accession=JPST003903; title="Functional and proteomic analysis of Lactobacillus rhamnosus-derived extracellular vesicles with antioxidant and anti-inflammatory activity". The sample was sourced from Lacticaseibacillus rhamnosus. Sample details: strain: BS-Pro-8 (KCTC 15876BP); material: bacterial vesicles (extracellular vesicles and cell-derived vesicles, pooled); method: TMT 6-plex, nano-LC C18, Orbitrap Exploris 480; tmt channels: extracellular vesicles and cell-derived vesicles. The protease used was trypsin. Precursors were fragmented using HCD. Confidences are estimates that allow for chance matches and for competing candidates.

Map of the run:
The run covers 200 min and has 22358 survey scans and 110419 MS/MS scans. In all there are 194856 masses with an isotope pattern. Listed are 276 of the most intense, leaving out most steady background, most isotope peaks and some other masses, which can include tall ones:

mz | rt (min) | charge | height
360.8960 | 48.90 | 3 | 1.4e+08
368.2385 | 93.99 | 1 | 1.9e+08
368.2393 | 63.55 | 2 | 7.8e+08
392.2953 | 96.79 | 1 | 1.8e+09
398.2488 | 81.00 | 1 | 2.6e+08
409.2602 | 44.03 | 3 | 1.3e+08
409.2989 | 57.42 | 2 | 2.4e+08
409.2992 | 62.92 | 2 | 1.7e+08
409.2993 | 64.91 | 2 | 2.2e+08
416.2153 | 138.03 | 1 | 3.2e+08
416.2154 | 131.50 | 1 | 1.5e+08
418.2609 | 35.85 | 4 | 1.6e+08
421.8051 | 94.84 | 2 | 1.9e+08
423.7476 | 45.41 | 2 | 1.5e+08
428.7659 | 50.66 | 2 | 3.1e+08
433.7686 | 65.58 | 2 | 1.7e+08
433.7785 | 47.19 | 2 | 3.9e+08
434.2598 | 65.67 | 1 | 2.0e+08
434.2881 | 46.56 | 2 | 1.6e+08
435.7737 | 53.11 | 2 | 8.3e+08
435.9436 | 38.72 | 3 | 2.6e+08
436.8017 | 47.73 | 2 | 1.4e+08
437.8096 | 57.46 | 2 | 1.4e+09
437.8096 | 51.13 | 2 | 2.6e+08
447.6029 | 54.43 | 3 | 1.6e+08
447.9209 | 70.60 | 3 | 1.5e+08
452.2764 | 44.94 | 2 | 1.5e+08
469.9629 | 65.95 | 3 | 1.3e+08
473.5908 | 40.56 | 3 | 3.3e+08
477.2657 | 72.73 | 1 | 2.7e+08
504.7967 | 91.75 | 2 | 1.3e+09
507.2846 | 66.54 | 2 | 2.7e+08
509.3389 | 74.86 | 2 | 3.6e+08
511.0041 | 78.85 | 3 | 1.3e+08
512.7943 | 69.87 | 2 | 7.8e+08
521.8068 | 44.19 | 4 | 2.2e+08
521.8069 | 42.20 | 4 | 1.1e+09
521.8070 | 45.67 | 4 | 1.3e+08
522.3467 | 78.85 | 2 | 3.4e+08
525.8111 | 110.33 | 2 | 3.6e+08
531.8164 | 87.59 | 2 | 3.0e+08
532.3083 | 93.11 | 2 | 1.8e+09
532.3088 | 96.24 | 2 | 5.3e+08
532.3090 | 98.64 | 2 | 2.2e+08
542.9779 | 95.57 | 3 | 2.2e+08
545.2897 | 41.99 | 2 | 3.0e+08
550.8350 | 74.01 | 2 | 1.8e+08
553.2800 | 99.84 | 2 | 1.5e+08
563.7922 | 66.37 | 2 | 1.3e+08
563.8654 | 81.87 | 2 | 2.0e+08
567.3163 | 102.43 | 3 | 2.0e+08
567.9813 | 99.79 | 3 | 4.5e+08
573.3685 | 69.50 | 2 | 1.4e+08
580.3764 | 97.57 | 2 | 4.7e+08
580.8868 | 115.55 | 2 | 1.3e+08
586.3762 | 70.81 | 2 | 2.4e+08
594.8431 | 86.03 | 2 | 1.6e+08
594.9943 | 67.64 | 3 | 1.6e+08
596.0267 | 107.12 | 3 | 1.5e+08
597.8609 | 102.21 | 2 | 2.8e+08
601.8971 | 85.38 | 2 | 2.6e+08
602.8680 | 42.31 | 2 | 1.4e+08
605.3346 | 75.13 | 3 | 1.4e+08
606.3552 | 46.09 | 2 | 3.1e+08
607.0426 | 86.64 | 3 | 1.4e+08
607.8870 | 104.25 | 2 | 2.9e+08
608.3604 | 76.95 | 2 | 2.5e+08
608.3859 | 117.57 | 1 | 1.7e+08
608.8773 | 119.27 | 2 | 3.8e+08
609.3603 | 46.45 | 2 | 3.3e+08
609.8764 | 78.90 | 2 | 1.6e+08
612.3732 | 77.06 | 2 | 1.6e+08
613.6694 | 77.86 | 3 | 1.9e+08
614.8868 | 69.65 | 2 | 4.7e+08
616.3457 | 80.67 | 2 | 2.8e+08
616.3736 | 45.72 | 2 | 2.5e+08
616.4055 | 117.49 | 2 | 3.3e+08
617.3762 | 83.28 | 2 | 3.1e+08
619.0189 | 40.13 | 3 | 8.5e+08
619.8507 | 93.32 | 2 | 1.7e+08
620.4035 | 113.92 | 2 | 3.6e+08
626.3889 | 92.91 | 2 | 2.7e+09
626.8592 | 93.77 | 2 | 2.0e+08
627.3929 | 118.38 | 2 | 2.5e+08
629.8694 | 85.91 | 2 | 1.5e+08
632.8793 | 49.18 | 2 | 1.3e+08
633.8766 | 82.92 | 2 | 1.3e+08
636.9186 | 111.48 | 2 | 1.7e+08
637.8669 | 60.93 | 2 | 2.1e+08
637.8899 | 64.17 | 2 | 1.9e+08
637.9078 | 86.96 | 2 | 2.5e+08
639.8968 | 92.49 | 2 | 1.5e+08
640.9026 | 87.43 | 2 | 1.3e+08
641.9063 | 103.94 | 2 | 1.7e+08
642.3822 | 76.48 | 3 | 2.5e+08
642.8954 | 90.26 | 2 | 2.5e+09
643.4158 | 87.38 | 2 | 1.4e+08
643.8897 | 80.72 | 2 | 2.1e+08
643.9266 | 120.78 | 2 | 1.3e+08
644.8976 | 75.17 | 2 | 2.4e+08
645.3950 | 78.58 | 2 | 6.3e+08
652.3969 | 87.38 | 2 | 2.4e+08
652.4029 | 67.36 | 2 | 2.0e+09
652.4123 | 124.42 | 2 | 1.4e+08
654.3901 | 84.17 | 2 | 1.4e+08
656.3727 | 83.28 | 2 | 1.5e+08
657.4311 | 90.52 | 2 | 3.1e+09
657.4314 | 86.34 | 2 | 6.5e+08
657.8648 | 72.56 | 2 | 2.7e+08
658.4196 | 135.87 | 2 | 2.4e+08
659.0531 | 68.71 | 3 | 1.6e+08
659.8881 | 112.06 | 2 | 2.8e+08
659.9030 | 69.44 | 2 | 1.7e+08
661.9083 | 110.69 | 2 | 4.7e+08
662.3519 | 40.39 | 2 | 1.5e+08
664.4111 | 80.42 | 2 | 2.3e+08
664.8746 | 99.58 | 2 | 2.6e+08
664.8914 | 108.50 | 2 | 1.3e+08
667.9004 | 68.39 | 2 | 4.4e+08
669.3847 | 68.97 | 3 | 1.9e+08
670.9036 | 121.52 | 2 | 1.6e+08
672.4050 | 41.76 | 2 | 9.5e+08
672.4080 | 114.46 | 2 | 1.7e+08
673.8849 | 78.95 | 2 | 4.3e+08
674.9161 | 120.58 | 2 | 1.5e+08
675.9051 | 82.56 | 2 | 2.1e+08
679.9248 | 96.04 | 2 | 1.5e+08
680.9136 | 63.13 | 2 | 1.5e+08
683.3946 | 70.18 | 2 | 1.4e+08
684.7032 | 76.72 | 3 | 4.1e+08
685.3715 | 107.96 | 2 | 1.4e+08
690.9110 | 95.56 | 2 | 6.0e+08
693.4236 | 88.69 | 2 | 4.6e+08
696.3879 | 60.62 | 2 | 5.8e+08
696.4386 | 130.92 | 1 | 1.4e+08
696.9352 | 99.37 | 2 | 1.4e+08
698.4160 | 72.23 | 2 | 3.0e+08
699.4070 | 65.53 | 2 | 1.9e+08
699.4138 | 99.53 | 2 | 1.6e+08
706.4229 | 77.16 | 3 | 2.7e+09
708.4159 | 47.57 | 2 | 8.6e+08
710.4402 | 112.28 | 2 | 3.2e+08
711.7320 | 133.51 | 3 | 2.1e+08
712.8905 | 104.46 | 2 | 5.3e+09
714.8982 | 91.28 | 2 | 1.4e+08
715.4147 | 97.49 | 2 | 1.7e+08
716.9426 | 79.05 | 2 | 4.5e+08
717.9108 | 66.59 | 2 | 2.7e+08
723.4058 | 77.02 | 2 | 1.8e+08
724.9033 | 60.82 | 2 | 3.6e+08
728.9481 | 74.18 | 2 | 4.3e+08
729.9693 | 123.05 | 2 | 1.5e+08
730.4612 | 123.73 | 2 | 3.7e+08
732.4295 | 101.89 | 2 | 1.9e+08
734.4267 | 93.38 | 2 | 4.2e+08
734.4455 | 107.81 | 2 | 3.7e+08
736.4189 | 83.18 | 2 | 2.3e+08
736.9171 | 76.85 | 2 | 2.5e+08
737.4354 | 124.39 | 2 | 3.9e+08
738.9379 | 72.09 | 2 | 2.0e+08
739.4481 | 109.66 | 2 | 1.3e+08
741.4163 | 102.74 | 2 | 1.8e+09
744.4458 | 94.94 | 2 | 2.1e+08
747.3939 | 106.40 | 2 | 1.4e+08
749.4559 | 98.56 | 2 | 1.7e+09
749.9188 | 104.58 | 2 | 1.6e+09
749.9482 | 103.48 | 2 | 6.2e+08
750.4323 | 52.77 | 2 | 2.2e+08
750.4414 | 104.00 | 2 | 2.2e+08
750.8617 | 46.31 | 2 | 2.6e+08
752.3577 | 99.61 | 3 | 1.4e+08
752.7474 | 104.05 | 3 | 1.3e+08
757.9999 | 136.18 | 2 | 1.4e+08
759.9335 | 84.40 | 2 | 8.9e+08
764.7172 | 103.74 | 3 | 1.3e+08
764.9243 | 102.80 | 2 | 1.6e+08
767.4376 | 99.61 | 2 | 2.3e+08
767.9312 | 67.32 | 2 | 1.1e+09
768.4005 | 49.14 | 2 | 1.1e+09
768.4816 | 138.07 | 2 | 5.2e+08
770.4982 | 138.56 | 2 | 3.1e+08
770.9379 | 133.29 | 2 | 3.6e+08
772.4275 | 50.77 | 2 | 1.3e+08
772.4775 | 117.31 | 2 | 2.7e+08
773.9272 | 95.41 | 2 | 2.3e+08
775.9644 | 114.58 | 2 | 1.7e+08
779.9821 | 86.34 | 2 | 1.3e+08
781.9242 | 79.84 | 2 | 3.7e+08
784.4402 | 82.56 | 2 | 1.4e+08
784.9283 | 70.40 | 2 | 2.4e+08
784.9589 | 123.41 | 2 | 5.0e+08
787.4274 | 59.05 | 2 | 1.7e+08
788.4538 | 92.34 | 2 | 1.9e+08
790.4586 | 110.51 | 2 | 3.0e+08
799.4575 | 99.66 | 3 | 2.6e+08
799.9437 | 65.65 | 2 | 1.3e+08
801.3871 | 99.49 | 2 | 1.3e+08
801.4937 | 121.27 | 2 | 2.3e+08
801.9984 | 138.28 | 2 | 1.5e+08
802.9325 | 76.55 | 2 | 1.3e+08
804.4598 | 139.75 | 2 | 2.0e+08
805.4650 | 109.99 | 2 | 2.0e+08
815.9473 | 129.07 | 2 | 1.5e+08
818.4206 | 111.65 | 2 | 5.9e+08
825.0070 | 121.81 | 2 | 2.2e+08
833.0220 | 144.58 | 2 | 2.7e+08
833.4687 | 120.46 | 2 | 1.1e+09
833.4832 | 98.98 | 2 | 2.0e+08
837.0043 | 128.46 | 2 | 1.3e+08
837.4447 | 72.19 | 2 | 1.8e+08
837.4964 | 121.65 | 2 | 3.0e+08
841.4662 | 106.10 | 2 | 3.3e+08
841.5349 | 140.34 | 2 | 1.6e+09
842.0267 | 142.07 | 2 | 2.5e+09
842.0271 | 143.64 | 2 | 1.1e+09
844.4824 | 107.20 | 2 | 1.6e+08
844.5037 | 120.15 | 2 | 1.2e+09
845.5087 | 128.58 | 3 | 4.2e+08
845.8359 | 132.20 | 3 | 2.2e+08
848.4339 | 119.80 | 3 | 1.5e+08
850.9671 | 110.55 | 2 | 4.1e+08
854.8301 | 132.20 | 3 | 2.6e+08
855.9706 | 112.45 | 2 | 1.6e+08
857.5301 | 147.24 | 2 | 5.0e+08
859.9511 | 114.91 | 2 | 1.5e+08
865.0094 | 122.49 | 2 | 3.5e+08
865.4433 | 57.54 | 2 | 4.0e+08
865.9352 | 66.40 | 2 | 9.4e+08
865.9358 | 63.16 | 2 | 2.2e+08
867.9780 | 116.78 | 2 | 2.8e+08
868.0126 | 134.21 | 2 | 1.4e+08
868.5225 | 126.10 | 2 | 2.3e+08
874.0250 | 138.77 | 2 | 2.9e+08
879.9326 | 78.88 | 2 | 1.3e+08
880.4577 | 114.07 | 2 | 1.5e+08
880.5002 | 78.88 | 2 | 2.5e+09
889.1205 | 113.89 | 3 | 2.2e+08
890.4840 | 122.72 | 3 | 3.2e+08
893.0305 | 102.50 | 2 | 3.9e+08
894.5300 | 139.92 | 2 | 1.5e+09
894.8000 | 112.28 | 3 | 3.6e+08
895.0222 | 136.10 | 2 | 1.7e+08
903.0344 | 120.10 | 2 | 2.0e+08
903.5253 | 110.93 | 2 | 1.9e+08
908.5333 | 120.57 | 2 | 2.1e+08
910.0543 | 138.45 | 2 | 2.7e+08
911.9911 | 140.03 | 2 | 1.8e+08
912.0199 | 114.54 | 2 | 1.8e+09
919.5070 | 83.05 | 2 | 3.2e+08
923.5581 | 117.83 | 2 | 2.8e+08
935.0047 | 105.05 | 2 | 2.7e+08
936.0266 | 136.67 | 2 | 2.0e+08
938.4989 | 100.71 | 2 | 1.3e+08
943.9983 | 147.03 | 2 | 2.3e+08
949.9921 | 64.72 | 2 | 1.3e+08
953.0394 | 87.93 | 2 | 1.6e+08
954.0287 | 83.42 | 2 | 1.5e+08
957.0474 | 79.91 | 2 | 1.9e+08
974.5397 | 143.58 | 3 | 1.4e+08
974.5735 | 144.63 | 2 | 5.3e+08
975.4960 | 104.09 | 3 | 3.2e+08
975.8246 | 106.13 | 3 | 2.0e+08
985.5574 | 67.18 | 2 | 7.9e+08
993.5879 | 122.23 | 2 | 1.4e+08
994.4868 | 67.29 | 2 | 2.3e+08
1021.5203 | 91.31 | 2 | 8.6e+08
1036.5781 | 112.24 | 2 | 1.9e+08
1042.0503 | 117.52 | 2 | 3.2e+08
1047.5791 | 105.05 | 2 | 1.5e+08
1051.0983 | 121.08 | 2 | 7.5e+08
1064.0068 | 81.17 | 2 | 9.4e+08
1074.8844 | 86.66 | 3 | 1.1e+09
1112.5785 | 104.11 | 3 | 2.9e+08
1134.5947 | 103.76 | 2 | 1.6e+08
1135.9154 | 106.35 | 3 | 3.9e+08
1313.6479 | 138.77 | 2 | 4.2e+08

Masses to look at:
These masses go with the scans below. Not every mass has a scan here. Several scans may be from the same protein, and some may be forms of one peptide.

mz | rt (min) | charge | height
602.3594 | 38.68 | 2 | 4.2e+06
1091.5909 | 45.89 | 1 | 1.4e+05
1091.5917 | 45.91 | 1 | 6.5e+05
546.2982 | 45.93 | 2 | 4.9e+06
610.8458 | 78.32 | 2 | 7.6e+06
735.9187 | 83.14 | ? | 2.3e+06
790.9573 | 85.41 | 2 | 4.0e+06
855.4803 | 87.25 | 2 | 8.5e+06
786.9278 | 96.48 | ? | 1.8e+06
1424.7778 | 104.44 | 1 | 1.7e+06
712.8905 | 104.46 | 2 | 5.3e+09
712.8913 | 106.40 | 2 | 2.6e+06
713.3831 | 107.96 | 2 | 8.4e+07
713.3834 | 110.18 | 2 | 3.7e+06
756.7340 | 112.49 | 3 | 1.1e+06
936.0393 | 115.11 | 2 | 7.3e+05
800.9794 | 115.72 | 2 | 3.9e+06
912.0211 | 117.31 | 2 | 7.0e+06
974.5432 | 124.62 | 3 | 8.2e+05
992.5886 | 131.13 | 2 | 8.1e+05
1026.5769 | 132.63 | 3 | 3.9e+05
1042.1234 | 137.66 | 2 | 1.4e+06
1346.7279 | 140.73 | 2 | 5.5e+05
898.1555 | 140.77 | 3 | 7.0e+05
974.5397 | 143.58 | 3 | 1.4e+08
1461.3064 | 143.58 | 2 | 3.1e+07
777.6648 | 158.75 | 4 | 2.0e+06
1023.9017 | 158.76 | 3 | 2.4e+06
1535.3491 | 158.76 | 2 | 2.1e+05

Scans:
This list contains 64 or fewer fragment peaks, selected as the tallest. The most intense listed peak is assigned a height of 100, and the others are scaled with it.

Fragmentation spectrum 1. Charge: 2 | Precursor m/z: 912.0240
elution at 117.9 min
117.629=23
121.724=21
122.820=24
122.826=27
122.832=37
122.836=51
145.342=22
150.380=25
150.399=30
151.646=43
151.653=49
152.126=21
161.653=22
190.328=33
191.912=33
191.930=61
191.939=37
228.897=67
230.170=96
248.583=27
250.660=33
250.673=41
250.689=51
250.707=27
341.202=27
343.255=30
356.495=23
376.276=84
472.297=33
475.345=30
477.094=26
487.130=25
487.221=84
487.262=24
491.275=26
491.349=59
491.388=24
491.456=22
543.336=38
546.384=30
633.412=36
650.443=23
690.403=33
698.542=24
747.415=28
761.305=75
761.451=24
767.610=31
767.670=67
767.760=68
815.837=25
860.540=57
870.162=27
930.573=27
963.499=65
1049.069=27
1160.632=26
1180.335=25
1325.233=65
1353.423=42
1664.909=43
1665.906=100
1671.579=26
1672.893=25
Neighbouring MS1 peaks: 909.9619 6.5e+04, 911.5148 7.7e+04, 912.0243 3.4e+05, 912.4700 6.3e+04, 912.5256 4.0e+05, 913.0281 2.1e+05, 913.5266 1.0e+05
Possible peptides:
#1 (tmt)-IEAFTGDGAVSAVK(tmt) 99%
Fragment annotation: 230.170 (cleaved tag); 343.255 (b1); 376.276 (y1); 472.297 (b2); 475.345 (y2); 543.336 (b3); 546.384 (y3); 633.412 (y4); 690.403 (b4); 860.540 (y7); 963.499 (b7)

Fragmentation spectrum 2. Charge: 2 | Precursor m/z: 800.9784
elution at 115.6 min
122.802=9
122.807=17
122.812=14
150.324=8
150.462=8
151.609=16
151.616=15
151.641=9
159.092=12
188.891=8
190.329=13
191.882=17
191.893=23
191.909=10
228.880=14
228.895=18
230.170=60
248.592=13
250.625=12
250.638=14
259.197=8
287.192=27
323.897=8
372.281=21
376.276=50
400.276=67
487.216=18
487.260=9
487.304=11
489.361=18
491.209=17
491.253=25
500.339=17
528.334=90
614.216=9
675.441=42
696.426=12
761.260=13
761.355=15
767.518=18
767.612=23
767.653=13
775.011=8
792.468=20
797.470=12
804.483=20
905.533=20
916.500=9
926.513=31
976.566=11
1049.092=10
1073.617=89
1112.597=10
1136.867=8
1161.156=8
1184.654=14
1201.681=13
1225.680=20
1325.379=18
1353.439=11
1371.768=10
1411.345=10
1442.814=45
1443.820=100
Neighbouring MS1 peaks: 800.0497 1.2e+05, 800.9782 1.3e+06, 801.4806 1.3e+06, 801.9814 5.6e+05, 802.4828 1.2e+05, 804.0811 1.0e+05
Possible peptides:
#1 (tmt)-GIQPATEWLK(tmt) 99%
Fragment annotation: 159.092 (imm(W)); 230.170 (cleaved tag); 259.197 (a1); 287.192 (b1); 372.281 (a2); 376.276 (y1); 400.276 (b2); 489.361 (y2); 500.339 (a3); 528.334 (b3); 675.441 (y3); 696.426 (b5); 792.468 (parent-NH3 2+); 797.470 (b6); 804.483 (y4); 905.533 (y5); 926.513 (b7); 976.566 (y6); 1073.617 (y7); 1112.597 (b8); 1184.654 (y8-NH3); 1201.681 (y8); 1225.680 (b9)

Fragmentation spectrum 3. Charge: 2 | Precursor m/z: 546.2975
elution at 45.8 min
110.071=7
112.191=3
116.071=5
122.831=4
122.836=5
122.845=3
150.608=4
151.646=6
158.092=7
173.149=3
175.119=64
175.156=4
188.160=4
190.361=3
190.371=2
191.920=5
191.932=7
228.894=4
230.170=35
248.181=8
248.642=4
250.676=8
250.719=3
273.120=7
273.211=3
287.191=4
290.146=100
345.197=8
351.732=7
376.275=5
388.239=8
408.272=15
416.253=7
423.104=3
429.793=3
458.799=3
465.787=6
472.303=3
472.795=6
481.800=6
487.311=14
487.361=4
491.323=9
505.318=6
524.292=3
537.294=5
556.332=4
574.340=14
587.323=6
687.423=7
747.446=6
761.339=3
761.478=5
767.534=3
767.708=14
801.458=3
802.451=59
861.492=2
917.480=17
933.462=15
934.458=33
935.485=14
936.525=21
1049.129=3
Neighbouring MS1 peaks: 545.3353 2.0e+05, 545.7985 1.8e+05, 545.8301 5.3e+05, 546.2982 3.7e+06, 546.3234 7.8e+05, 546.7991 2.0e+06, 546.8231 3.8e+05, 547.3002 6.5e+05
Possible peptides:
#1 (tmt)-GTVSLDDR 95%
Fragment annotation: 158.092 (y1-NH3); 175.119 (y1); 230.170 (cleaved tag); 273.120 (y2-NH3); 287.191 (b1); 290.146 (y2); 388.239 (b2); 487.311 (b3); 537.294 (parent-H2O 2+); 556.332 (b4-H2O); 574.340 (b4); 687.423 (b5); 802.451 (b6); 917.480 (b7)

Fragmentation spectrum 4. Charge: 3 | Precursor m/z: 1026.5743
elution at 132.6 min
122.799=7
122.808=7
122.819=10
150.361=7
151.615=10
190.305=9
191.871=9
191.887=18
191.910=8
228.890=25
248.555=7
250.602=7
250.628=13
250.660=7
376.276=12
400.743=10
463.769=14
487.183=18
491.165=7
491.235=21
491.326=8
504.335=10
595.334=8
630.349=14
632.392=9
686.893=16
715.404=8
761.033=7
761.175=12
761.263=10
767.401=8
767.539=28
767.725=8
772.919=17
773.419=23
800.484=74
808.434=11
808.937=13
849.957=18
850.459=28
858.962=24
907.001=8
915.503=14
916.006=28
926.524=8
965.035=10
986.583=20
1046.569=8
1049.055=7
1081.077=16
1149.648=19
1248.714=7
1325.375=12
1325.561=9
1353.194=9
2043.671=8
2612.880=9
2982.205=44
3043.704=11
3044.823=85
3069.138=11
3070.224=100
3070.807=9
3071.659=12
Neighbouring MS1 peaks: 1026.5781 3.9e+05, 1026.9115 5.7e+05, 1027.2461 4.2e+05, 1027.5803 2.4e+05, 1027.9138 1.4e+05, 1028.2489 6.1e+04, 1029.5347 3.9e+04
Possible peptides:
#1 (tmt)-RTNLPDVYAIGDATLVYSVPAQQK(tmt) 99%
Fragment annotation: 376.276 (y1); 400.743 (y5 2+); 463.769 (b6 2+); 504.335 (y2); 630.349 (b9 2+); 632.392 (y3); 686.893 (b10 2+); 715.404 (b11 2+); 772.919 (b12 2+); 773.419 (b12 2+ isotope); 800.484 (y5); 808.434 (b13 2+); 808.937 (b13 2+ isotope); 849.957 (b14-H2O 2+); 850.459 (b14-H2O 2+ isotope); 858.962 (b14 2+); 915.503 (b15 2+); 916.006 (b15 2+ isotope); 926.524 (b6); 965.035 (b16 2+); 986.583 (y7); 1046.569 (b17 2+); 1081.077 (b18-H2O 2+); 1149.648 (y8); 1248.714 (y9)

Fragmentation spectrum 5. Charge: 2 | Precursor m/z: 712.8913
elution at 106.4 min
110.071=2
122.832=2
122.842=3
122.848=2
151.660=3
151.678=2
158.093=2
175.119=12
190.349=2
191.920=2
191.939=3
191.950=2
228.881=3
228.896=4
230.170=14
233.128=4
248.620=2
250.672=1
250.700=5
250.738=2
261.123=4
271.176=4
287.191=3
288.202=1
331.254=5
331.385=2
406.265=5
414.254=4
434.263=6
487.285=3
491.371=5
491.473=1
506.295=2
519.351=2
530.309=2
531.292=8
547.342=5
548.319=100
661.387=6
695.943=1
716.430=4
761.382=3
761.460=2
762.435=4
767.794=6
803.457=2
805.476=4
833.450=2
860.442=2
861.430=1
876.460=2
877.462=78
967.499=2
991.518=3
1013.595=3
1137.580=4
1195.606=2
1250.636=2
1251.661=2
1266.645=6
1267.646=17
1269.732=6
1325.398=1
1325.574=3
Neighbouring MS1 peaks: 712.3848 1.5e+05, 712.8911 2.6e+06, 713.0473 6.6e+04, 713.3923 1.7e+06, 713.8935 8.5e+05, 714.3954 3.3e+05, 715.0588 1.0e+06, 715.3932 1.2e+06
Possible peptides:
#1 (tmt)-GFINTDPYLR 99%
Fragment annotation: 158.093 (y1-NH3); 175.119 (y1); 230.170 (cleaved tag); 233.128 (int. PY-CO); 261.123 (int. PY); 271.176 (y2-NH3); 287.191 (b1); 288.202 (y2); 406.265 (a2); 434.263 (b2); 519.351 (a3); 530.309 (y4-H2O); 531.292 (y4-NH3); 547.342 (b3); 548.319 (y4); 661.387 (b4); 762.435 (b5); 860.442 (b6-NH3); 877.462 (b6); 991.518 (y8); 1137.580 (b8)

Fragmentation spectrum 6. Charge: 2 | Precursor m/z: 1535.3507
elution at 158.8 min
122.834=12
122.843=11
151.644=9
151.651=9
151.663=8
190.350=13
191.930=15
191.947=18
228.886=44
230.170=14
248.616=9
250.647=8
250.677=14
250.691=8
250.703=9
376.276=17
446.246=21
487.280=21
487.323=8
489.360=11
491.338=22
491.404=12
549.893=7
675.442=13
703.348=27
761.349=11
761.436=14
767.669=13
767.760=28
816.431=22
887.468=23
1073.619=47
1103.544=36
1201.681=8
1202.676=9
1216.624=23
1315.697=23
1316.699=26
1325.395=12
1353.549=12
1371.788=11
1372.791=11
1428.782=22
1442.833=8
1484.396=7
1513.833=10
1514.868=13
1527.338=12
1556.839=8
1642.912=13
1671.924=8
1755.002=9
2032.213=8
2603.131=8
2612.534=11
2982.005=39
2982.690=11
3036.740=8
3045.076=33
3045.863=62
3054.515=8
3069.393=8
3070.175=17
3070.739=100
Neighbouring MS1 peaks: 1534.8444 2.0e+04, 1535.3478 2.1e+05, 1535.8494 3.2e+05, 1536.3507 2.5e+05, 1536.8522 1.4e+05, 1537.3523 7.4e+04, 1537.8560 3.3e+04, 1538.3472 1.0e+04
Against scan 2, the neutral mass is about 1468.74 Da heavier. Recurring here: that scan's y1, y2, y3, y7 and y8.
Possible peptides:
#1 (tmt)-TDAGEIATDLVIQAAGIQPATEWLK(tmt) 99%
Fragment annotation: 230.170 (cleaved tag); 376.276 (y1); 446.246 (b2); 489.360 (y2); 675.442 (y3); 703.348 (b5); 816.431 (b6); 887.468 (b7); 1073.619 (y7); 1103.544 (b9); 1201.681 (y8); 1202.676 (y8 isotope); 1216.624 (b10); 1315.697 (b11); 1316.699 (b11 isotope); 1371.788 (y10); 1372.791 (y10 isotope); 1428.782 (b12); 1442.833 (y11); 1556.839 (b13); 1755.002 (y14)

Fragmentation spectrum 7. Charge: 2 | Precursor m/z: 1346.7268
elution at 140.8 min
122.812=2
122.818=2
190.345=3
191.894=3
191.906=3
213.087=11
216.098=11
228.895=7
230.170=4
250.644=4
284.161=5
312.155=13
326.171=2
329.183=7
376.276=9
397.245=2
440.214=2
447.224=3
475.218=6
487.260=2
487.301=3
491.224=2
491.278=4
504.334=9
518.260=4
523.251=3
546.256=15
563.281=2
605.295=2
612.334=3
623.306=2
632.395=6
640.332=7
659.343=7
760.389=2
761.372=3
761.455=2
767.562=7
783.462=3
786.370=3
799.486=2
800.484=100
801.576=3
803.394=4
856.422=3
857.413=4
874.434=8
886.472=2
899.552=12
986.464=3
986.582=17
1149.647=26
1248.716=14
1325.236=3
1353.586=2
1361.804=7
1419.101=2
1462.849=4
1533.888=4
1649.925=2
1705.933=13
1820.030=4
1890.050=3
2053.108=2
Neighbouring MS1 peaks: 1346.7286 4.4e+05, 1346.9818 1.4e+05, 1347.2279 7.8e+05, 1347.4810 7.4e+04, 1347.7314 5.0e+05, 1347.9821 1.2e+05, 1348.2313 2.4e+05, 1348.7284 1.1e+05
Relative to scan 4, this peptide measures about 385.26 Da lighter. Recurring here: scan 4's y1, y2, y3, y5, y7, y8 and y9.
Possible peptides:
#1 TNLPDVYAIGDATLVYSVPAQQK(tmt) 99%
Fragment annotation: 213.087 (int. PD); 216.098 (b2); 230.170 (cleaved tag); 284.161 (int. SVP); 312.155 (b3-NH3); 326.171 (int. LPD); 329.183 (b3); 376.276 (y1); 440.214 (int. NLPD); 447.224 (int. YSVP); 475.218 (int. PDVY); 504.334 (y2); 523.251 (b5-H2O); 546.256 (int. PDVYA); 612.334 (a6); 623.306 (b6-NH3); 632.395 (y3); 640.332 (b6); 659.343 (int. PDVYAI); 783.462 (y5-NH3); 786.370 (b7-NH3); 800.484 (y5); 803.394 (b7); 856.422 (b8-H2O); 857.413 (b8-NH3); 874.434 (b8); 899.552 (y6); 986.582 (y7); 1149.647 (y8); 1248.716 (y9); 1361.804 (y10); 1462.849 (y11); 1533.888 (y12); 1705.933 (y14); 1890.050 (y16); 2053.108 (y17)

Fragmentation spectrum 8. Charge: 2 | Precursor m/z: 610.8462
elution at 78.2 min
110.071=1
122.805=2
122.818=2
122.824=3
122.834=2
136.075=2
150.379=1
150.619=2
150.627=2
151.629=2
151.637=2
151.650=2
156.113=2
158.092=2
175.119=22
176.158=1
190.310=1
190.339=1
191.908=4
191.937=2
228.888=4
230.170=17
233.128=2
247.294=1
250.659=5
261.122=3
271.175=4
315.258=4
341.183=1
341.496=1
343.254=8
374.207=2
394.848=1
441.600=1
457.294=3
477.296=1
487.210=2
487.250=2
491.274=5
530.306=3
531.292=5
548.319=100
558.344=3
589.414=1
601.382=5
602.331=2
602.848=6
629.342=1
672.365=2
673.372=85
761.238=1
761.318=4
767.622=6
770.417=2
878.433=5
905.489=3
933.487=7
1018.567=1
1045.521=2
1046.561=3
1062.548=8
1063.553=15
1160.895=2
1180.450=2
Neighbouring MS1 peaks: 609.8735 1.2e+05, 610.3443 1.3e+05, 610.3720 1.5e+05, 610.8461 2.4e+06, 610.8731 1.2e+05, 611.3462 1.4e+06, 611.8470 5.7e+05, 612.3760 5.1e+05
Compared with scan 5, the neutral mass is about 204.09 Da lighter. Recurring here: scan 5's y1 and y4. Moved by the same mass: scan 5's b3 to 343.254 (b1 here), b4 to 457.294 (b2 here), b5 to 558.344 (b3 here), b6 to 673.372 (b4 here), b8 to 933.487 (b6 here).
Possible peptides:
#1 (tmt)-INTDPYLR 99%
Fragment annotation: 136.075 (imm(Y)); 158.092 (y1-NH3); 175.119 (y1); 230.170 (cleaved tag); 233.128 (int. PY-CO); 261.122 (int. PY); 271.175 (y2-NH3); 315.258 (a1); 343.254 (b1); 374.207 (int. PYL); 457.294 (b2); 530.306 (y4-H2O); 531.292 (y4-NH3); 548.319 (y4); 558.344 (b3); 602.331 (parent-NH3 2+); 673.372 (b4); 770.417 (b5); 878.433 (y7); 905.489 (a6); 933.487 (b6); 1046.561 (b7)

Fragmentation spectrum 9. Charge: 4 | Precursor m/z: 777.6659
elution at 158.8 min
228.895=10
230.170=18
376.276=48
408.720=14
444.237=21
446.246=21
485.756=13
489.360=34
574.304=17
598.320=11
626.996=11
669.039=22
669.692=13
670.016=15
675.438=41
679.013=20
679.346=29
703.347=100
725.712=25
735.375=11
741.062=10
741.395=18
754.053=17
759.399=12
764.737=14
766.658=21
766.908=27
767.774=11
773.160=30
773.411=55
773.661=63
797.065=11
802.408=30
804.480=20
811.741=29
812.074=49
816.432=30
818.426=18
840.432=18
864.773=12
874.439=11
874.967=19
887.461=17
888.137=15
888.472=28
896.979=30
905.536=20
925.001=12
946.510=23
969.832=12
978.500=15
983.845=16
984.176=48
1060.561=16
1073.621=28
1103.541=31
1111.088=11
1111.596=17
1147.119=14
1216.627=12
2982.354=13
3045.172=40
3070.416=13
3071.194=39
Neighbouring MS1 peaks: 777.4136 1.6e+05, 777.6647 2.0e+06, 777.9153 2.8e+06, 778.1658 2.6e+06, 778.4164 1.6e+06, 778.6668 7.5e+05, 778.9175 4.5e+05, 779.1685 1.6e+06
Possible peptides: unassigned

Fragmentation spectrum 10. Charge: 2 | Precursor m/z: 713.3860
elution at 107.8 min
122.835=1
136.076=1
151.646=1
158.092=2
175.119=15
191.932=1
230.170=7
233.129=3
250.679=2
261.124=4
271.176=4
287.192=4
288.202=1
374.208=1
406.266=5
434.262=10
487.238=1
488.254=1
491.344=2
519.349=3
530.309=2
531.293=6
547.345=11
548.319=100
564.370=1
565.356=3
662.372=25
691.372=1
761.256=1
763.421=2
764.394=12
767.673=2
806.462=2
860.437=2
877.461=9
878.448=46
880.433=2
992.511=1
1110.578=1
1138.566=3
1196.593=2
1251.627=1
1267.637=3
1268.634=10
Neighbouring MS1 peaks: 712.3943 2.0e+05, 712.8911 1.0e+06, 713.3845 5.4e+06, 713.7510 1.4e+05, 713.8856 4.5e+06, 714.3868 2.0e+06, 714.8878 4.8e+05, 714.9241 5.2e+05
Compared with scan 5, this peptide measures about 0.99 Da heavier. Recurring here: that scan's b1, b2, b3, y1, y2 and y4. Moved by the same mass: that scan's b4 to 662.372, b5 to 763.421, b6 to 878.448, b8 to 1138.566, y8 to 992.511.
Possible peptides:
#1 (tmt)-GFIN(deam)TDPYLR 99%
Fragment annotation: 136.076 (imm(Y)); 158.092 (y1-NH3); 175.119 (y1); 230.170 (cleaved tag); 233.129 (int. PY-CO); 261.124 (int. PY); 271.176 (y2-NH3); 287.192 (b1); 288.202 (y2); 374.208 (int. PYL); 406.266 (a2); 434.262 (b2); 519.349 (a3); 530.309 (y4-H2O); 531.293 (y4-NH3); 547.345 (b3); 548.319 (y4); 662.372 (b4); 763.421 (b5); 764.394 (y6); 860.437 (b6-H2O); 878.448 (b6); 992.511 (y8); 1138.566 (b8)

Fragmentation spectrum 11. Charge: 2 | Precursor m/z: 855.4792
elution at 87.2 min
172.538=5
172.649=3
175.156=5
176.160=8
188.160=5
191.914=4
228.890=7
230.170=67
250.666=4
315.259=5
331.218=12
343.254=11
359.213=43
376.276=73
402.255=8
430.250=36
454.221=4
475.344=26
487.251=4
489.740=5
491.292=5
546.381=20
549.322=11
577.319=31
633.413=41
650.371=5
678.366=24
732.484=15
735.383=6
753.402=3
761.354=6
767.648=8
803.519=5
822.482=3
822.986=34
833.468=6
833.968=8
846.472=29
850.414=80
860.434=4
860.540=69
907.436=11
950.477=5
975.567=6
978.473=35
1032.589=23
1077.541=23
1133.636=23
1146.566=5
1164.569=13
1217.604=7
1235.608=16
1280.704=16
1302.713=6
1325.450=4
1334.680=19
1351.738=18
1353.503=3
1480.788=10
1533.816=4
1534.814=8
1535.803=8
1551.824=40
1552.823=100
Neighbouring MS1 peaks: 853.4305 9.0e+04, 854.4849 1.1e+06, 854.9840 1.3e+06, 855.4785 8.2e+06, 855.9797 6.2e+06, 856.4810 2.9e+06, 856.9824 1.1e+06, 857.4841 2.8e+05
Against scan 1, the neutral mass is about 113.09 Da lighter. Recurring here: scan 1's y1, y2, y3, y4 and y7. Shifted by that mass: scan 1's b2 to 359.213 (b1 here), b3 to 430.250 (b2 here), b4 to 577.319 (b3 here), b7 to 850.414 (b6 here).
Possible peptides:
#1 (tmt)-EAFTGDGAVSAVK(tmt) 99%
Fragment annotation: 230.170 (cleaved tag); 331.218 (a1); 359.213 (b1); 376.276 (y1); 402.255 (a2); 430.250 (b2); 475.344 (y2); 546.381 (y3); 549.322 (a3); 577.319 (b3); 633.413 (y4); 650.371 (a4); 678.366 (b4); 732.484 (y5); 735.383 (b5); 803.519 (y6); 846.472 (parent-H2O 2+); 850.414 (b6); 860.540 (y7); 907.436 (b7); 950.477 (a8); 975.567 (y8); 978.473 (b8); 1032.589 (y9); 1077.541 (b9); 1133.636 (y10); 1146.566 (b10-H2O); 1164.569 (b10); 1217.604 (b11-H2O); 1235.608 (b11); 1280.704 (y11); 1334.680 (b12); 1351.738 (y12)

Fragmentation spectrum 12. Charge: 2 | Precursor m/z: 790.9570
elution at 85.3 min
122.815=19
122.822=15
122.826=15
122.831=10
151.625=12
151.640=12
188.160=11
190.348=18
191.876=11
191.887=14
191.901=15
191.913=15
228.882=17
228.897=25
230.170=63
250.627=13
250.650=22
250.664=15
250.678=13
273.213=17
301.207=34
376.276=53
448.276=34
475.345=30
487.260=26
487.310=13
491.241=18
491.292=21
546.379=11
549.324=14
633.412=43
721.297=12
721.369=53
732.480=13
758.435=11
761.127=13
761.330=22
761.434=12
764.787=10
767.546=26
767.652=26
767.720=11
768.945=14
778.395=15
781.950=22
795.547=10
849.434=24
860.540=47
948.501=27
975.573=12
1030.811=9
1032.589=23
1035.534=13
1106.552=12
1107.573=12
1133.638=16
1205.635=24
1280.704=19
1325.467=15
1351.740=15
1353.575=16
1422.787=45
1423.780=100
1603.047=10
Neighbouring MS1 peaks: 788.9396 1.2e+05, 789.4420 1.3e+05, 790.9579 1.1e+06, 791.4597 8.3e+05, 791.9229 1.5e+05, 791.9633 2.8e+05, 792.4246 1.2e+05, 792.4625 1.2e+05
Relative to scan 11, this peptide measures about 129.04 Da lighter. The peaks in common include that scan's y3, y4, y5, y7, y8, y9, y10 and y11. Shifted by that mass: that scan's b2 to 301.207 (b1 here), b3 to 448.276 (b2 here), b4 to 549.324 (b3 here), b6 to 721.369 (b5 here), b7 to 778.395 (b6 here).
Possible peptides:
#1 (tmt)-AFTGDGAVSAVK(tmt) 99%
Fragment annotation: 230.170 (cleaved tag); 273.213 (a1); 301.207 (b1); 376.276 (y1); 448.276 (b2); 475.345 (y2); 546.379 (y3); 549.324 (b3); 633.412 (y4); 721.369 (b5); 732.480 (y5); 778.395 (b6); 781.950 (parent-H2O 2+); 849.434 (b7); 860.540 (y7); 948.501 (b8); 975.573 (y8); 1032.589 (y9); 1035.534 (b9); 1133.638 (y10); 1205.635 (b11); 1280.704 (y11)

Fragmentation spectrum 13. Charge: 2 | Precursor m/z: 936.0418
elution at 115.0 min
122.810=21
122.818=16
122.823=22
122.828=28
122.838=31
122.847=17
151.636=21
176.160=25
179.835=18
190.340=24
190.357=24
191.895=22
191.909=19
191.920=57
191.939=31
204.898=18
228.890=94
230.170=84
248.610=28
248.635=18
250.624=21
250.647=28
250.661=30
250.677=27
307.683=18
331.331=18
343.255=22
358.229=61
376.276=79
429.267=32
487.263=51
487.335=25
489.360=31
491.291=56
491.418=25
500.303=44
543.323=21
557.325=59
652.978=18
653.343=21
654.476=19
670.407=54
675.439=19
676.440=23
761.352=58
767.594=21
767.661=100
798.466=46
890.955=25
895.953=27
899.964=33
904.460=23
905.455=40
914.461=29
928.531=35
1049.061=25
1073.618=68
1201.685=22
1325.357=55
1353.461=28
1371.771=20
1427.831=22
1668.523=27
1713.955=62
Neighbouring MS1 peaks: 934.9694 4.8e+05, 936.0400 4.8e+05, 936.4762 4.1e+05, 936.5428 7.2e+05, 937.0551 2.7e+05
Compared with scan 2, this peptide measures about 270.13 Da heavier. Recurring here: scan 2's y1, y2, y3, y7 and y8. Shifted by that mass: scan 2's b1 to 557.325 (b4 here), b2 to 670.407 (b5 here), b3 to 798.466 (b6 here).
Possible peptides:
#1 (tmt)-QAAGIQPATEWLK(tmt) 99%
Fragment annotation: 230.170 (cleaved tag); 358.229 (b1); 376.276 (y1); 429.267 (b2); 489.360 (y2); 500.303 (b3); 557.325 (b4); 670.407 (b5); 675.439 (y3); 798.466 (b6); 1073.618 (y7); 1201.685 (y8); 1371.771 (y10)

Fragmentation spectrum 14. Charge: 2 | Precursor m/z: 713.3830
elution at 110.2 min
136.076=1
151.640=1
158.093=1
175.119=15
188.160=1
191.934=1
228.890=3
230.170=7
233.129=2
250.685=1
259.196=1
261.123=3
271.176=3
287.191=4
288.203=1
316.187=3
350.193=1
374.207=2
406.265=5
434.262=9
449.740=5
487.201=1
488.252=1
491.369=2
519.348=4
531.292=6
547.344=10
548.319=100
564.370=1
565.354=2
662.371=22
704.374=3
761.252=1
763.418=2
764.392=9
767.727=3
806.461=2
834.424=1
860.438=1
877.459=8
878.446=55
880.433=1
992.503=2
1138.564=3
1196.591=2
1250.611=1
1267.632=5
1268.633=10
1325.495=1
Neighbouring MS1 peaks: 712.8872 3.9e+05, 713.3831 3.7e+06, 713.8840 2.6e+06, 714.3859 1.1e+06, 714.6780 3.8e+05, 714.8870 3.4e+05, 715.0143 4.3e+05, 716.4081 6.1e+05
The same precursor as scan 10, but 2 min later. The peaks in common include that scan's b5, b6, b8, y1, y2, y4, y6 and y8.
Possible peptides:
#1 (tmt)-GFIN(deam)TDPYLR 99%
Fragment annotation: 136.076 (imm(Y)); 158.093 (y1-NH3); 175.119 (y1); 230.170 (cleaved tag); 233.129 (int. PY-CO); 259.196 (a1); 261.123 (int. PY); 271.176 (y2-NH3); 287.191 (b1); 288.203 (y2); 374.207 (int. PYL); 406.265 (a2); 434.262 (b2); 519.348 (a3); 531.292 (y4-NH3); 547.344 (b3); 548.319 (y4); 662.371 (b4); 704.374 (parent-H2O 2+); 763.418 (b5); 764.392 (y6); 860.438 (b6-H2O); 878.446 (b6); 992.503 (y8); 1138.564 (b8)

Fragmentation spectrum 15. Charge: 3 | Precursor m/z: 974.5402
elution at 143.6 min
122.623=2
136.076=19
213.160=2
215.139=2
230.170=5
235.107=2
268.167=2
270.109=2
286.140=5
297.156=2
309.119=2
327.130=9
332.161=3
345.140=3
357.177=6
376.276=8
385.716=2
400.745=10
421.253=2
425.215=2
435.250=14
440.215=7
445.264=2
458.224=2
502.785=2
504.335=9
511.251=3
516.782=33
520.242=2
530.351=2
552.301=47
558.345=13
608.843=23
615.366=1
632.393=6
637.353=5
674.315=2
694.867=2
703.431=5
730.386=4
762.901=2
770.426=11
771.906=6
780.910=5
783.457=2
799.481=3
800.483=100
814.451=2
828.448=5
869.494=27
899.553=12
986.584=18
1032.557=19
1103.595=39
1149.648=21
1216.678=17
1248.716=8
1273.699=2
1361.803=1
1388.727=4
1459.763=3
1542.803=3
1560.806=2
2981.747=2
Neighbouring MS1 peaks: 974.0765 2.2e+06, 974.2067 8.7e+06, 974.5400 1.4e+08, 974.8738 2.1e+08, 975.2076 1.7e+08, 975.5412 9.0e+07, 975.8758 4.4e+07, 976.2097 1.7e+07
Against scan 7, this peptide measures about 229.16 Da heavier. The peaks in common include that scan's y2, y3, y5, y6, y7, y8, y9 and y10. Shifted by that mass: scan 7's b2 to 445.264, b3 to 558.345, b6 to 869.494, b7 to 1032.557, b8 to 1103.595.
Possible peptides:
#1 (tmt)-TNLPDVYAIGDATLVYSVPAQQK(tmt) 99%
Fragment annotation: 136.076 (imm(Y)); 213.160 (int. LV); 215.139 (int. TL); 230.170 (cleaved tag); 235.107 (int. YA); 268.167 (int. VPA); 286.140 (int. IGD); 297.156 (int. PAQ); 345.140 (int. GDAT); 357.177 (int. AIGD); 376.276 (y1); 400.745 (y5 2+); 425.215 (int. PAQQ); 440.215 (int. NLPD); 445.264 (b2); 504.335 (y2); 530.351 (a3); 558.345 (b3); 615.366 (y3-NH3); 632.393 (y3); 703.431 (y4); 770.426 (b5); 783.457 (y5-NH3); 800.483 (y5); 869.494 (b6); 899.553 (y6); 986.584 (y7); 1032.557 (b7); 1103.595 (b8); 1149.648 (y8); 1216.678 (b9); 1248.716 (y9); 1273.699 (b10); 1361.803 (y10); 1388.727 (b11); 1459.763 (b12); 1542.803 (b13-H2O); 1560.806 (b13)

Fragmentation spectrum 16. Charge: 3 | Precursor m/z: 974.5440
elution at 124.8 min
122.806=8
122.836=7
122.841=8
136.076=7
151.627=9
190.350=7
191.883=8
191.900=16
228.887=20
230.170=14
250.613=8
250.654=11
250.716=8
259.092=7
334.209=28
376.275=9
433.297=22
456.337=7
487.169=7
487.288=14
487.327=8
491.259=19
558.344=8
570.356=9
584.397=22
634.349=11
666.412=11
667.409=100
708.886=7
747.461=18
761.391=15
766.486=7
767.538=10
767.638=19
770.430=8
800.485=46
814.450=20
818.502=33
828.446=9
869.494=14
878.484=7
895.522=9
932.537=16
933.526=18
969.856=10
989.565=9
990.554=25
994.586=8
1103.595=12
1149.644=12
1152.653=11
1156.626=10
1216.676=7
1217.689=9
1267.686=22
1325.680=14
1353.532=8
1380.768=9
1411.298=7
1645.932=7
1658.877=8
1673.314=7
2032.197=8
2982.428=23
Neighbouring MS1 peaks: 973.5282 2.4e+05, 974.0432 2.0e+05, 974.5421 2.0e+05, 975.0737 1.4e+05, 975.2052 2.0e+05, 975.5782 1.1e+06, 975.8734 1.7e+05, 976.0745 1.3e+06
The same precursor as scan 15, but 19 min earlier. Shared peaks include that scan's b3, b5, b6, b8, b9, y1, y5 and y8.
Possible peptides:
#1 (tmt)-TNLPDVYAIGDATLVYSVPAQQK(tmt) 90%
Fragment annotation: 136.076 (imm(Y)); 230.170 (cleaved tag); 376.275 (y1); 558.344 (b3); 770.430 (b5); 800.485 (y5); 869.494 (b6); 1103.595 (b8); 1149.644 (y8); 1216.676 (b9); 1217.689 (b9 isotope)

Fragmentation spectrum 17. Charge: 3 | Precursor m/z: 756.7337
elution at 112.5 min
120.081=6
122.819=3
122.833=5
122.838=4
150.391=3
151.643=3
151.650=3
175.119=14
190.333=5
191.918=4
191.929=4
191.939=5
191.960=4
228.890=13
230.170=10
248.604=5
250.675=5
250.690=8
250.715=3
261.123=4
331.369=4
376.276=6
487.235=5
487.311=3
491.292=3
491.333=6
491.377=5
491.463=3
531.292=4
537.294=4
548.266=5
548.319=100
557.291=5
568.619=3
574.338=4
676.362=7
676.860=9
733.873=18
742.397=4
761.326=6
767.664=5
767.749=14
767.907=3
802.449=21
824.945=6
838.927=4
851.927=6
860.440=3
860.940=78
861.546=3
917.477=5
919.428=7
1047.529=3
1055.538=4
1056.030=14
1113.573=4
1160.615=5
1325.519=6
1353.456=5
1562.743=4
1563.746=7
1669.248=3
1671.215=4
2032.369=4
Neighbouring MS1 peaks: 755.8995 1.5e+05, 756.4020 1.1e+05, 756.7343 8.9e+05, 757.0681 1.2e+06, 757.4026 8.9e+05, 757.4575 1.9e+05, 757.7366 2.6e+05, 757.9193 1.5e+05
Against scan 3, the neutral mass is about 1176.60 Da heavier. The peaks in common include that scan's b3, b4, b6, b7 and y1.
Possible peptides:
#1 (tmt)-GTVSLDDRGFINTDPYLR 90%
Fragment annotation: 120.081 (imm(F)); 175.119 (y1); 230.170 (cleaved tag); 261.123 (int. PY); 487.311 (b3); 531.292 (y4-NH3); 537.294 (b8 2+); 548.319 (y4); 557.291 (b9-NH3 2+); 574.338 (b4); 676.362 (y11 2+); 676.860 (y11 2+ isotope); 733.873 (y12 2+); 802.449 (b6); 838.927 (y14-H2O 2+); 851.927 (b14-H2O 2+); 860.940 (b14 2+); 917.477 (b7); 1047.529 (b17 2+); 1113.573 (b9-NH3); 1563.746 (y13-H2O)

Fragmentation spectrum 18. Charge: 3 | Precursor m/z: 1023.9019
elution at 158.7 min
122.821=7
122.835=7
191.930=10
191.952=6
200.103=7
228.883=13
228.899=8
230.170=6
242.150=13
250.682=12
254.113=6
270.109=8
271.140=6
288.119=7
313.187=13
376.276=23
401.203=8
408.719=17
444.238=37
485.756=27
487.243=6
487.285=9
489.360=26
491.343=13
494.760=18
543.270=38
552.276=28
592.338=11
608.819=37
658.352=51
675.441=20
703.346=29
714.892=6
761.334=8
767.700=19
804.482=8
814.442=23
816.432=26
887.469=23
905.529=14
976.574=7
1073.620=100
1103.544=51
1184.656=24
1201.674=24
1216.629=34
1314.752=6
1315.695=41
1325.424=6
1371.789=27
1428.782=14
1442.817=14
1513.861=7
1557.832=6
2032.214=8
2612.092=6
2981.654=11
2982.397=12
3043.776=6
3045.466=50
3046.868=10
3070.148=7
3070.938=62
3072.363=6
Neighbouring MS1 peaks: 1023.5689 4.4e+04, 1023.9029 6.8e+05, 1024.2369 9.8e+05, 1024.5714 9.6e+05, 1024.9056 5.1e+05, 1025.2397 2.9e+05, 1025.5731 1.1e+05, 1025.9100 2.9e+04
The same neutral mass as scan 6, at another charge and at about the same time. The peaks in common include that scan's b12, y1, y2, y3, y7, y8, y10 and y11.
Possible peptides:
#1 (tmt)-TDAGEIATDLVIQAAGIQPATEWLK(tmt) 99%
Fragment annotation: 200.103 (int. QA); 230.170 (cleaved tag); 242.150 (int. IQ); 270.109 (int. ATD-H2O); 271.140 (int. QAA); 288.119 (int. ATD); 313.187 (int. IQA); 376.276 (y1); 401.203 (int. IATD); 489.360 (y2); 592.338 (y8-H2O 2+); 675.441 (y3); 703.346 (b5); 804.482 (y4); 816.432 (b6); 887.469 (b7); 905.529 (y5); 976.574 (y6); 1073.620 (y7); 1103.544 (b9); 1184.656 (y8-NH3); 1201.674 (y8); 1216.629 (b10); 1314.752 (y9); 1315.695 (b11); 1371.789 (y10); 1428.782 (b12); 1442.817 (y11); 1513.861 (y12)

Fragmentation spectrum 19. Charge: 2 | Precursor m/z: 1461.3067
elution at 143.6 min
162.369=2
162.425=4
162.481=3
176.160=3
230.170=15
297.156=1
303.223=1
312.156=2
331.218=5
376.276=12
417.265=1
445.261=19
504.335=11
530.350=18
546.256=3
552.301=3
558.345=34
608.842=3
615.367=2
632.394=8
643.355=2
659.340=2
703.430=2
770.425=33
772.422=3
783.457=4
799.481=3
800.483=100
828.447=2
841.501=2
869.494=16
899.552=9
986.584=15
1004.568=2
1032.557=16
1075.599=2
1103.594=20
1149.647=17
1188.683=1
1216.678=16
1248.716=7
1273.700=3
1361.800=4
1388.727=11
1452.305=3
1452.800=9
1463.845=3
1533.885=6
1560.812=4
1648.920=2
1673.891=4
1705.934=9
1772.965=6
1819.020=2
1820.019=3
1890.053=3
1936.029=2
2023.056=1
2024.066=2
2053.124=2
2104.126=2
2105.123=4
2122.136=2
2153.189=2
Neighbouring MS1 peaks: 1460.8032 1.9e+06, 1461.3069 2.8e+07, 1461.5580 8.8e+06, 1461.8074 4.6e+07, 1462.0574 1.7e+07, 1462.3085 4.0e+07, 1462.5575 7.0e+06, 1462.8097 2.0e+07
The same neutral mass as scan 15, at another charge and at about the same time. Shared peaks include that scan's y3, y4, y5, y6, y7, y8, y9 and y10.
Possible peptides:
#1 (tmt)-TNLPDVYAIGDATLVYSVPAQQK(tmt) 99%
Fragment annotation: 230.170 (cleaved tag); 297.156 (int. PAQ); 303.223 (a1); 312.156 (int. PDV); 331.218 (b1); 376.276 (y1); 417.265 (a2); 445.261 (b2); 504.335 (y2); 530.350 (a3); 546.256 (int. PDVYA); 558.345 (b3); 615.367 (y3-NH3); 632.394 (y3); 659.340 (int. PDVYAI); 703.430 (y4); 770.425 (b5); 783.457 (y5-NH3); 800.483 (y5); 841.501 (a6); 869.494 (b6); 899.552 (y6); 986.584 (y7); 1004.568 (a7); 1032.557 (b7); 1075.599 (a8); 1103.594 (b8); 1149.647 (y8); 1188.683 (a9); 1216.678 (b9); 1248.716 (y9); 1273.700 (b10); 1361.800 (y10); 1388.727 (b11); 1452.305 (parent-H2O 2+); 1452.800 (parent-NH3 2+); 1533.885 (y12); 1560.812 (b13); 1648.920 (y13); 1673.891 (b14); 1705.934 (y14); 1772.965 (b15); 1819.020 (y15); 1820.019 (y15 isotope); 1890.053 (y16); 1936.029 (b16); 2023.056 (b17); 2024.066 (b17 isotope); 2053.124 (y17); 2104.126 (b18-H2O); 2105.123 (b18-H2O isotope); 2122.136 (b18)

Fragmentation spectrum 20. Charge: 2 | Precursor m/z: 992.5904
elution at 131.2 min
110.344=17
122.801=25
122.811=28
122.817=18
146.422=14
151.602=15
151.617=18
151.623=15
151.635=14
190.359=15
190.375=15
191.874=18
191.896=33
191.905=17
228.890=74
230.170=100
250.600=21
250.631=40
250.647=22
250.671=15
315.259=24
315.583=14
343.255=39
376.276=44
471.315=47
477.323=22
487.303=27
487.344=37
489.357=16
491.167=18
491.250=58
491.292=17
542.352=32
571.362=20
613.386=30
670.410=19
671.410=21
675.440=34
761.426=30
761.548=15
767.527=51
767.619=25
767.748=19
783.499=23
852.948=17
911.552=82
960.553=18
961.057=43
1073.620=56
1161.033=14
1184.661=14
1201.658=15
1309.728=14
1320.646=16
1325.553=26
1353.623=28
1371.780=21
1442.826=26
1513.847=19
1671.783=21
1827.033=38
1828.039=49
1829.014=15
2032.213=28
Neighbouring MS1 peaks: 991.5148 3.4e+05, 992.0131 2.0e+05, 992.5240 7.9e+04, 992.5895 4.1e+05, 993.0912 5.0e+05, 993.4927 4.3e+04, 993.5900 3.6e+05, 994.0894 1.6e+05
Compared with scan 13, the neutral mass is about 113.10 Da heavier. The peaks in common include scan 13's y1, y2, y3, y7 and y10. Moved by the same mass: scan 13's b1 to 471.315 (b2 here), b2 to 542.352 (b3 here), b3 to 613.386 (b4 here), b4 to 670.410 (b5 here), b5 to 783.499 (b6 here).
Possible peptides:
#1 (tmt)-IQAAGIQPATEWLK(tmt) 99%
Fragment annotation: 230.170 (cleaved tag); 315.259 (a1); 343.255 (b1); 376.276 (y1); 471.315 (b2); 489.357 (y2); 542.352 (b3); 613.386 (b4); 670.410 (b5); 675.440 (y3); 783.499 (b6); 911.552 (b7); 1073.620 (y7); 1184.661 (y8-NH3); 1201.658 (y8); 1309.728 (b11); 1371.780 (y10); 1442.826 (y11); 1513.847 (y12)

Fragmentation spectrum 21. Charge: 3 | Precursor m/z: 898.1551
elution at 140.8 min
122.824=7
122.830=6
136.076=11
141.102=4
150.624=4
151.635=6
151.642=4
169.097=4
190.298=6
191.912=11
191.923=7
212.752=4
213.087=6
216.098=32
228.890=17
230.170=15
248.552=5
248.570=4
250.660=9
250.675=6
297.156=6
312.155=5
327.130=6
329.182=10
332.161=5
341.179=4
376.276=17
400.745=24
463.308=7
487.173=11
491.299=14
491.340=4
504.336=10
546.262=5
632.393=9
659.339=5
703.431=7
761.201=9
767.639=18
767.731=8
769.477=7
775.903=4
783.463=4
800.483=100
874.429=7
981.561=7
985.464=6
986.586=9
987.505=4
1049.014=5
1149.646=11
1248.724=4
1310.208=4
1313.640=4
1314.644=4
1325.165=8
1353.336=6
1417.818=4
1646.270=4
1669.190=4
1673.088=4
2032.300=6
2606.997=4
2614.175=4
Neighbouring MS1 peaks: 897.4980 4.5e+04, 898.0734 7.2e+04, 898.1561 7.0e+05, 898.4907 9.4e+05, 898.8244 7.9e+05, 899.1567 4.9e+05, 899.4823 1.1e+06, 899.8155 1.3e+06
Same neutral mass as scan 7, in a different charge state and at about the same time. The peaks in common include scan 7's b8, y1, y2, y3, y5, y7, y8 and y9.
Possible peptides:
#1 TNLPDVYAIGDATLVYSVPAQQK(tmt) 99%
Fragment annotation: 136.076 (imm(Y)); 141.102 (int. PA-CO); 169.097 (int. PA); 213.087 (int. PD); 216.098 (b2); 230.170 (cleaved tag); 297.156 (int. PAQ); 312.155 (b3-NH3); 329.182 (b3); 376.276 (y1); 400.745 (y5 2+); 504.336 (y2); 632.393 (y3); 659.339 (int. PDVYAI); 703.431 (y4); 783.463 (y5-NH3); 800.483 (y5); 874.429 (b8); 986.586 (y7); 1149.646 (y8); 1248.724 (y9); 1313.640 (b13-H2O); 1314.644 (b13-H2O isotope)

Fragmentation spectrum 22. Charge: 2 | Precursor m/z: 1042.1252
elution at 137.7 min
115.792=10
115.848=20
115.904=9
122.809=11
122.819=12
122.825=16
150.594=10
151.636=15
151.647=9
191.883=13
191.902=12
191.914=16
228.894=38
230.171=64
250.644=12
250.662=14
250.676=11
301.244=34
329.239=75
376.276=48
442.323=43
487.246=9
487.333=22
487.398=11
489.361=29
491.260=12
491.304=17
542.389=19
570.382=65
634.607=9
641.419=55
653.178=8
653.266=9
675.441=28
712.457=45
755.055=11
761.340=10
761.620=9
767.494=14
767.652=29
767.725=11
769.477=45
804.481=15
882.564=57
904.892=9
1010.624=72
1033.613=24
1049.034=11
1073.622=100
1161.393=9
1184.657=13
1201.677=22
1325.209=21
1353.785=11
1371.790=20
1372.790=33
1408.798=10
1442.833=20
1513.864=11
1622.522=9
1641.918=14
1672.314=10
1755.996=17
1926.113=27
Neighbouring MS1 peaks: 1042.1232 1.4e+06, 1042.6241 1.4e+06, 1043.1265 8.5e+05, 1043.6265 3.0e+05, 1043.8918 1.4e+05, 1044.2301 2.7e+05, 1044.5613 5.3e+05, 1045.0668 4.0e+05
Relative to scan 20, this peptide measures about 99.07 Da heavier. The peaks in common include that scan's y1, y2, y3, y7, y8, y10, y11 and y12. Shifted by that mass: scan 20's b1 to 442.323 (b2 here), b2 to 570.382 (b3 here), b3 to 641.419 (b4 here), b4 to 712.457 (b5 here), b5 to 769.477 (b6 here).
Possible peptides:
#1 (tmt)-VIQAAGIQPATEWLK(tmt) 99%
Fragment annotation: 230.171 (cleaved tag); 301.244 (a1); 329.239 (b1); 376.276 (y1); 442.323 (b2); 489.361 (y2); 542.389 (a3); 570.382 (b3); 641.419 (b4); 675.441 (y3); 712.457 (b5); 769.477 (b6); 804.481 (y4); 882.564 (b7); 1010.624 (b8); 1033.613 (parent-NH3 2+); 1073.622 (y7); 1184.657 (y8-NH3); 1201.677 (y8); 1353.785 (y10-H2O); 1371.790 (y10); 1372.790 (y10 isotope); 1408.798 (b12); 1442.833 (y11); 1513.864 (y12); 1641.918 (y13)

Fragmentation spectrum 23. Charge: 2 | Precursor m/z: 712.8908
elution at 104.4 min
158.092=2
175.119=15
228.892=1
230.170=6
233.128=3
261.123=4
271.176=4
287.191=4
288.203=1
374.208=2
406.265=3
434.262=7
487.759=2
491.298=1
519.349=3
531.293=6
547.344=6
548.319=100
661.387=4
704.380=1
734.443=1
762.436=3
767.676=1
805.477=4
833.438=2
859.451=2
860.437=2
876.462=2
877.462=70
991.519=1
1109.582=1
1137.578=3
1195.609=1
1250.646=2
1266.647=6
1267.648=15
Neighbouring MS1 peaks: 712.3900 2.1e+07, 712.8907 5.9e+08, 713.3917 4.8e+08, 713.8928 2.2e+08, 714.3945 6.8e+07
The same precursor as scan 5, but 2 min earlier. Recurring here: scan 5's b4, b5, b6, b8, y1, y2, y4 and y8.
Possible peptides:
#1 (tmt)-GFINTDPYLR 99%
Fragment annotation: 158.092 (y1-NH3); 175.119 (y1); 230.170 (cleaved tag); 233.128 (int. PY-CO); 261.123 (int. PY); 271.176 (y2-NH3); 287.191 (b1); 288.203 (y2); 374.208 (int. PYL); 406.265 (a2); 434.262 (b2); 519.349 (a3); 531.293 (y4-NH3); 547.344 (b3); 548.319 (y4); 661.387 (b4); 704.380 (parent-NH3 2+); 734.443 (a5); 762.436 (b5); 859.451 (b6-H2O); 860.437 (b6-NH3); 877.462 (b6); 991.519 (y8); 1109.582 (a8); 1137.578 (b8)

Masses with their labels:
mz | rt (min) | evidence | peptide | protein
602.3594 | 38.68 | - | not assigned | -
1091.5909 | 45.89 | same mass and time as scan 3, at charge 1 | (tmt)-GTVSLDDR | FAD-dependent oxidoreductase (A0A508YYN2)
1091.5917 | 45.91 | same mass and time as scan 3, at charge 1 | (tmt)-GTVSLDDR | FAD-dependent oxidoreductase (A0A508YYN2)
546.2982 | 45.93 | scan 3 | (tmt)-GTVSLDDR | FAD-dependent oxidoreductase (A0A508YYN2)
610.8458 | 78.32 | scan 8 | (tmt)-INTDPYLR | FAD-dependent oxidoreductase (A0A508YYN2)
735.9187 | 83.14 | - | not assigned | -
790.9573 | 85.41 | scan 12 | (tmt)-AFTGDGAVSAVK(tmt) | FAD-dependent oxidoreductase (A0A508YYN2)
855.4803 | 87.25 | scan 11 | (tmt)-EAFTGDGAVSAVK(tmt) | FAD-dependent oxidoreductase (A0A508YYN2)
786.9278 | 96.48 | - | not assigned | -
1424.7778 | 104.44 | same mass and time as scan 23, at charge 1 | (tmt)-GFINTDPYLR | FAD-dependent oxidoreductase (A0A508YYN2)
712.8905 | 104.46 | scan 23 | (tmt)-GFINTDPYLR | FAD-dependent oxidoreductase (A0A508YYN2)
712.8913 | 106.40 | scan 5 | (tmt)-GFINTDPYLR | FAD-dependent oxidoreductase (A0A508YYN2)
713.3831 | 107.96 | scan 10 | (tmt)-GFIN(deam)TDPYLR | FAD-dependent oxidoreductase (A0A508YYN2)
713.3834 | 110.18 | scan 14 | (tmt)-GFIN(deam)TDPYLR | FAD-dependent oxidoreductase (A0A508YYN2)
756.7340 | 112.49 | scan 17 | (tmt)-GTVSLDDRGFINTDPYLR | FAD-dependent oxidoreductase (A0A508YYN2)
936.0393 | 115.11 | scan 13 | (tmt)-QAAGIQPATEWLK(tmt) | FAD-dependent oxidoreductase (A0A508YYN2)
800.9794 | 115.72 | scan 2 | (tmt)-GIQPATEWLK(tmt) | FAD-dependent oxidoreductase (A0A508YYN2)
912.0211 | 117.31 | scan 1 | (tmt)-IEAFTGDGAVSAVK(tmt) | FAD-dependent oxidoreductase (A0A508YYN2)
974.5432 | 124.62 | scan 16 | (tmt)-TNLPDVYAIGDATLVYSVPAQQK(tmt) | FAD-dependent oxidoreductase (A0A508YYN2)
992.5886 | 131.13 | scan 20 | (tmt)-IQAAGIQPATEWLK(tmt) | FAD-dependent oxidoreductase (A0A508YYN2)
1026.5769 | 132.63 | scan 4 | (tmt)-RTNLPDVYAIGDATLVYSVPAQQK(tmt) | FAD-dependent oxidoreductase (A0A508YYN2)
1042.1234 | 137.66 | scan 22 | (tmt)-VIQAAGIQPATEWLK(tmt) | FAD-dependent oxidoreductase (A0A508YYN2)
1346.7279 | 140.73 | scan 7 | TNLPDVYAIGDATLVYSVPAQQK(tmt) | FAD-dependent oxidoreductase (A0A508YYN2)
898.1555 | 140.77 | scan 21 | TNLPDVYAIGDATLVYSVPAQQK(tmt) | FAD-dependent oxidoreductase (A0A508YYN2)
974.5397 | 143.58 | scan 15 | (tmt)-TNLPDVYAIGDATLVYSVPAQQK(tmt) | FAD-dependent oxidoreductase (A0A508YYN2)
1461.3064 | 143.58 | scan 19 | (tmt)-TNLPDVYAIGDATLVYSVPAQQK(tmt) | FAD-dependent oxidoreductase (A0A508YYN2)
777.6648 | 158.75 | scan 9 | not assigned | -
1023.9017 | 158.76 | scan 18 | (tmt)-TDAGEIATDLVIQAAGIQPATEWLK(tmt) | FAD-dependent oxidoreductase (A0A508YYN2)
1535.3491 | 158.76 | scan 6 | (tmt)-TDAGEIATDLVIQAAGIQPATEWLK(tmt) | FAD-dependent oxidoreductase (A0A508YYN2)

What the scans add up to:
- Scans 1, 2, 3, 4, 5, 6, 7, 8, 10, 11, 12, 13, 14, 15, 16, 17, 18, 19, 20, 21, 22 and 23: 14 peptides of FAD-dependent oxidoreductase (E6L36_12780, A0A508YYN2). These scans cover residues 217-296 of its 456 residues.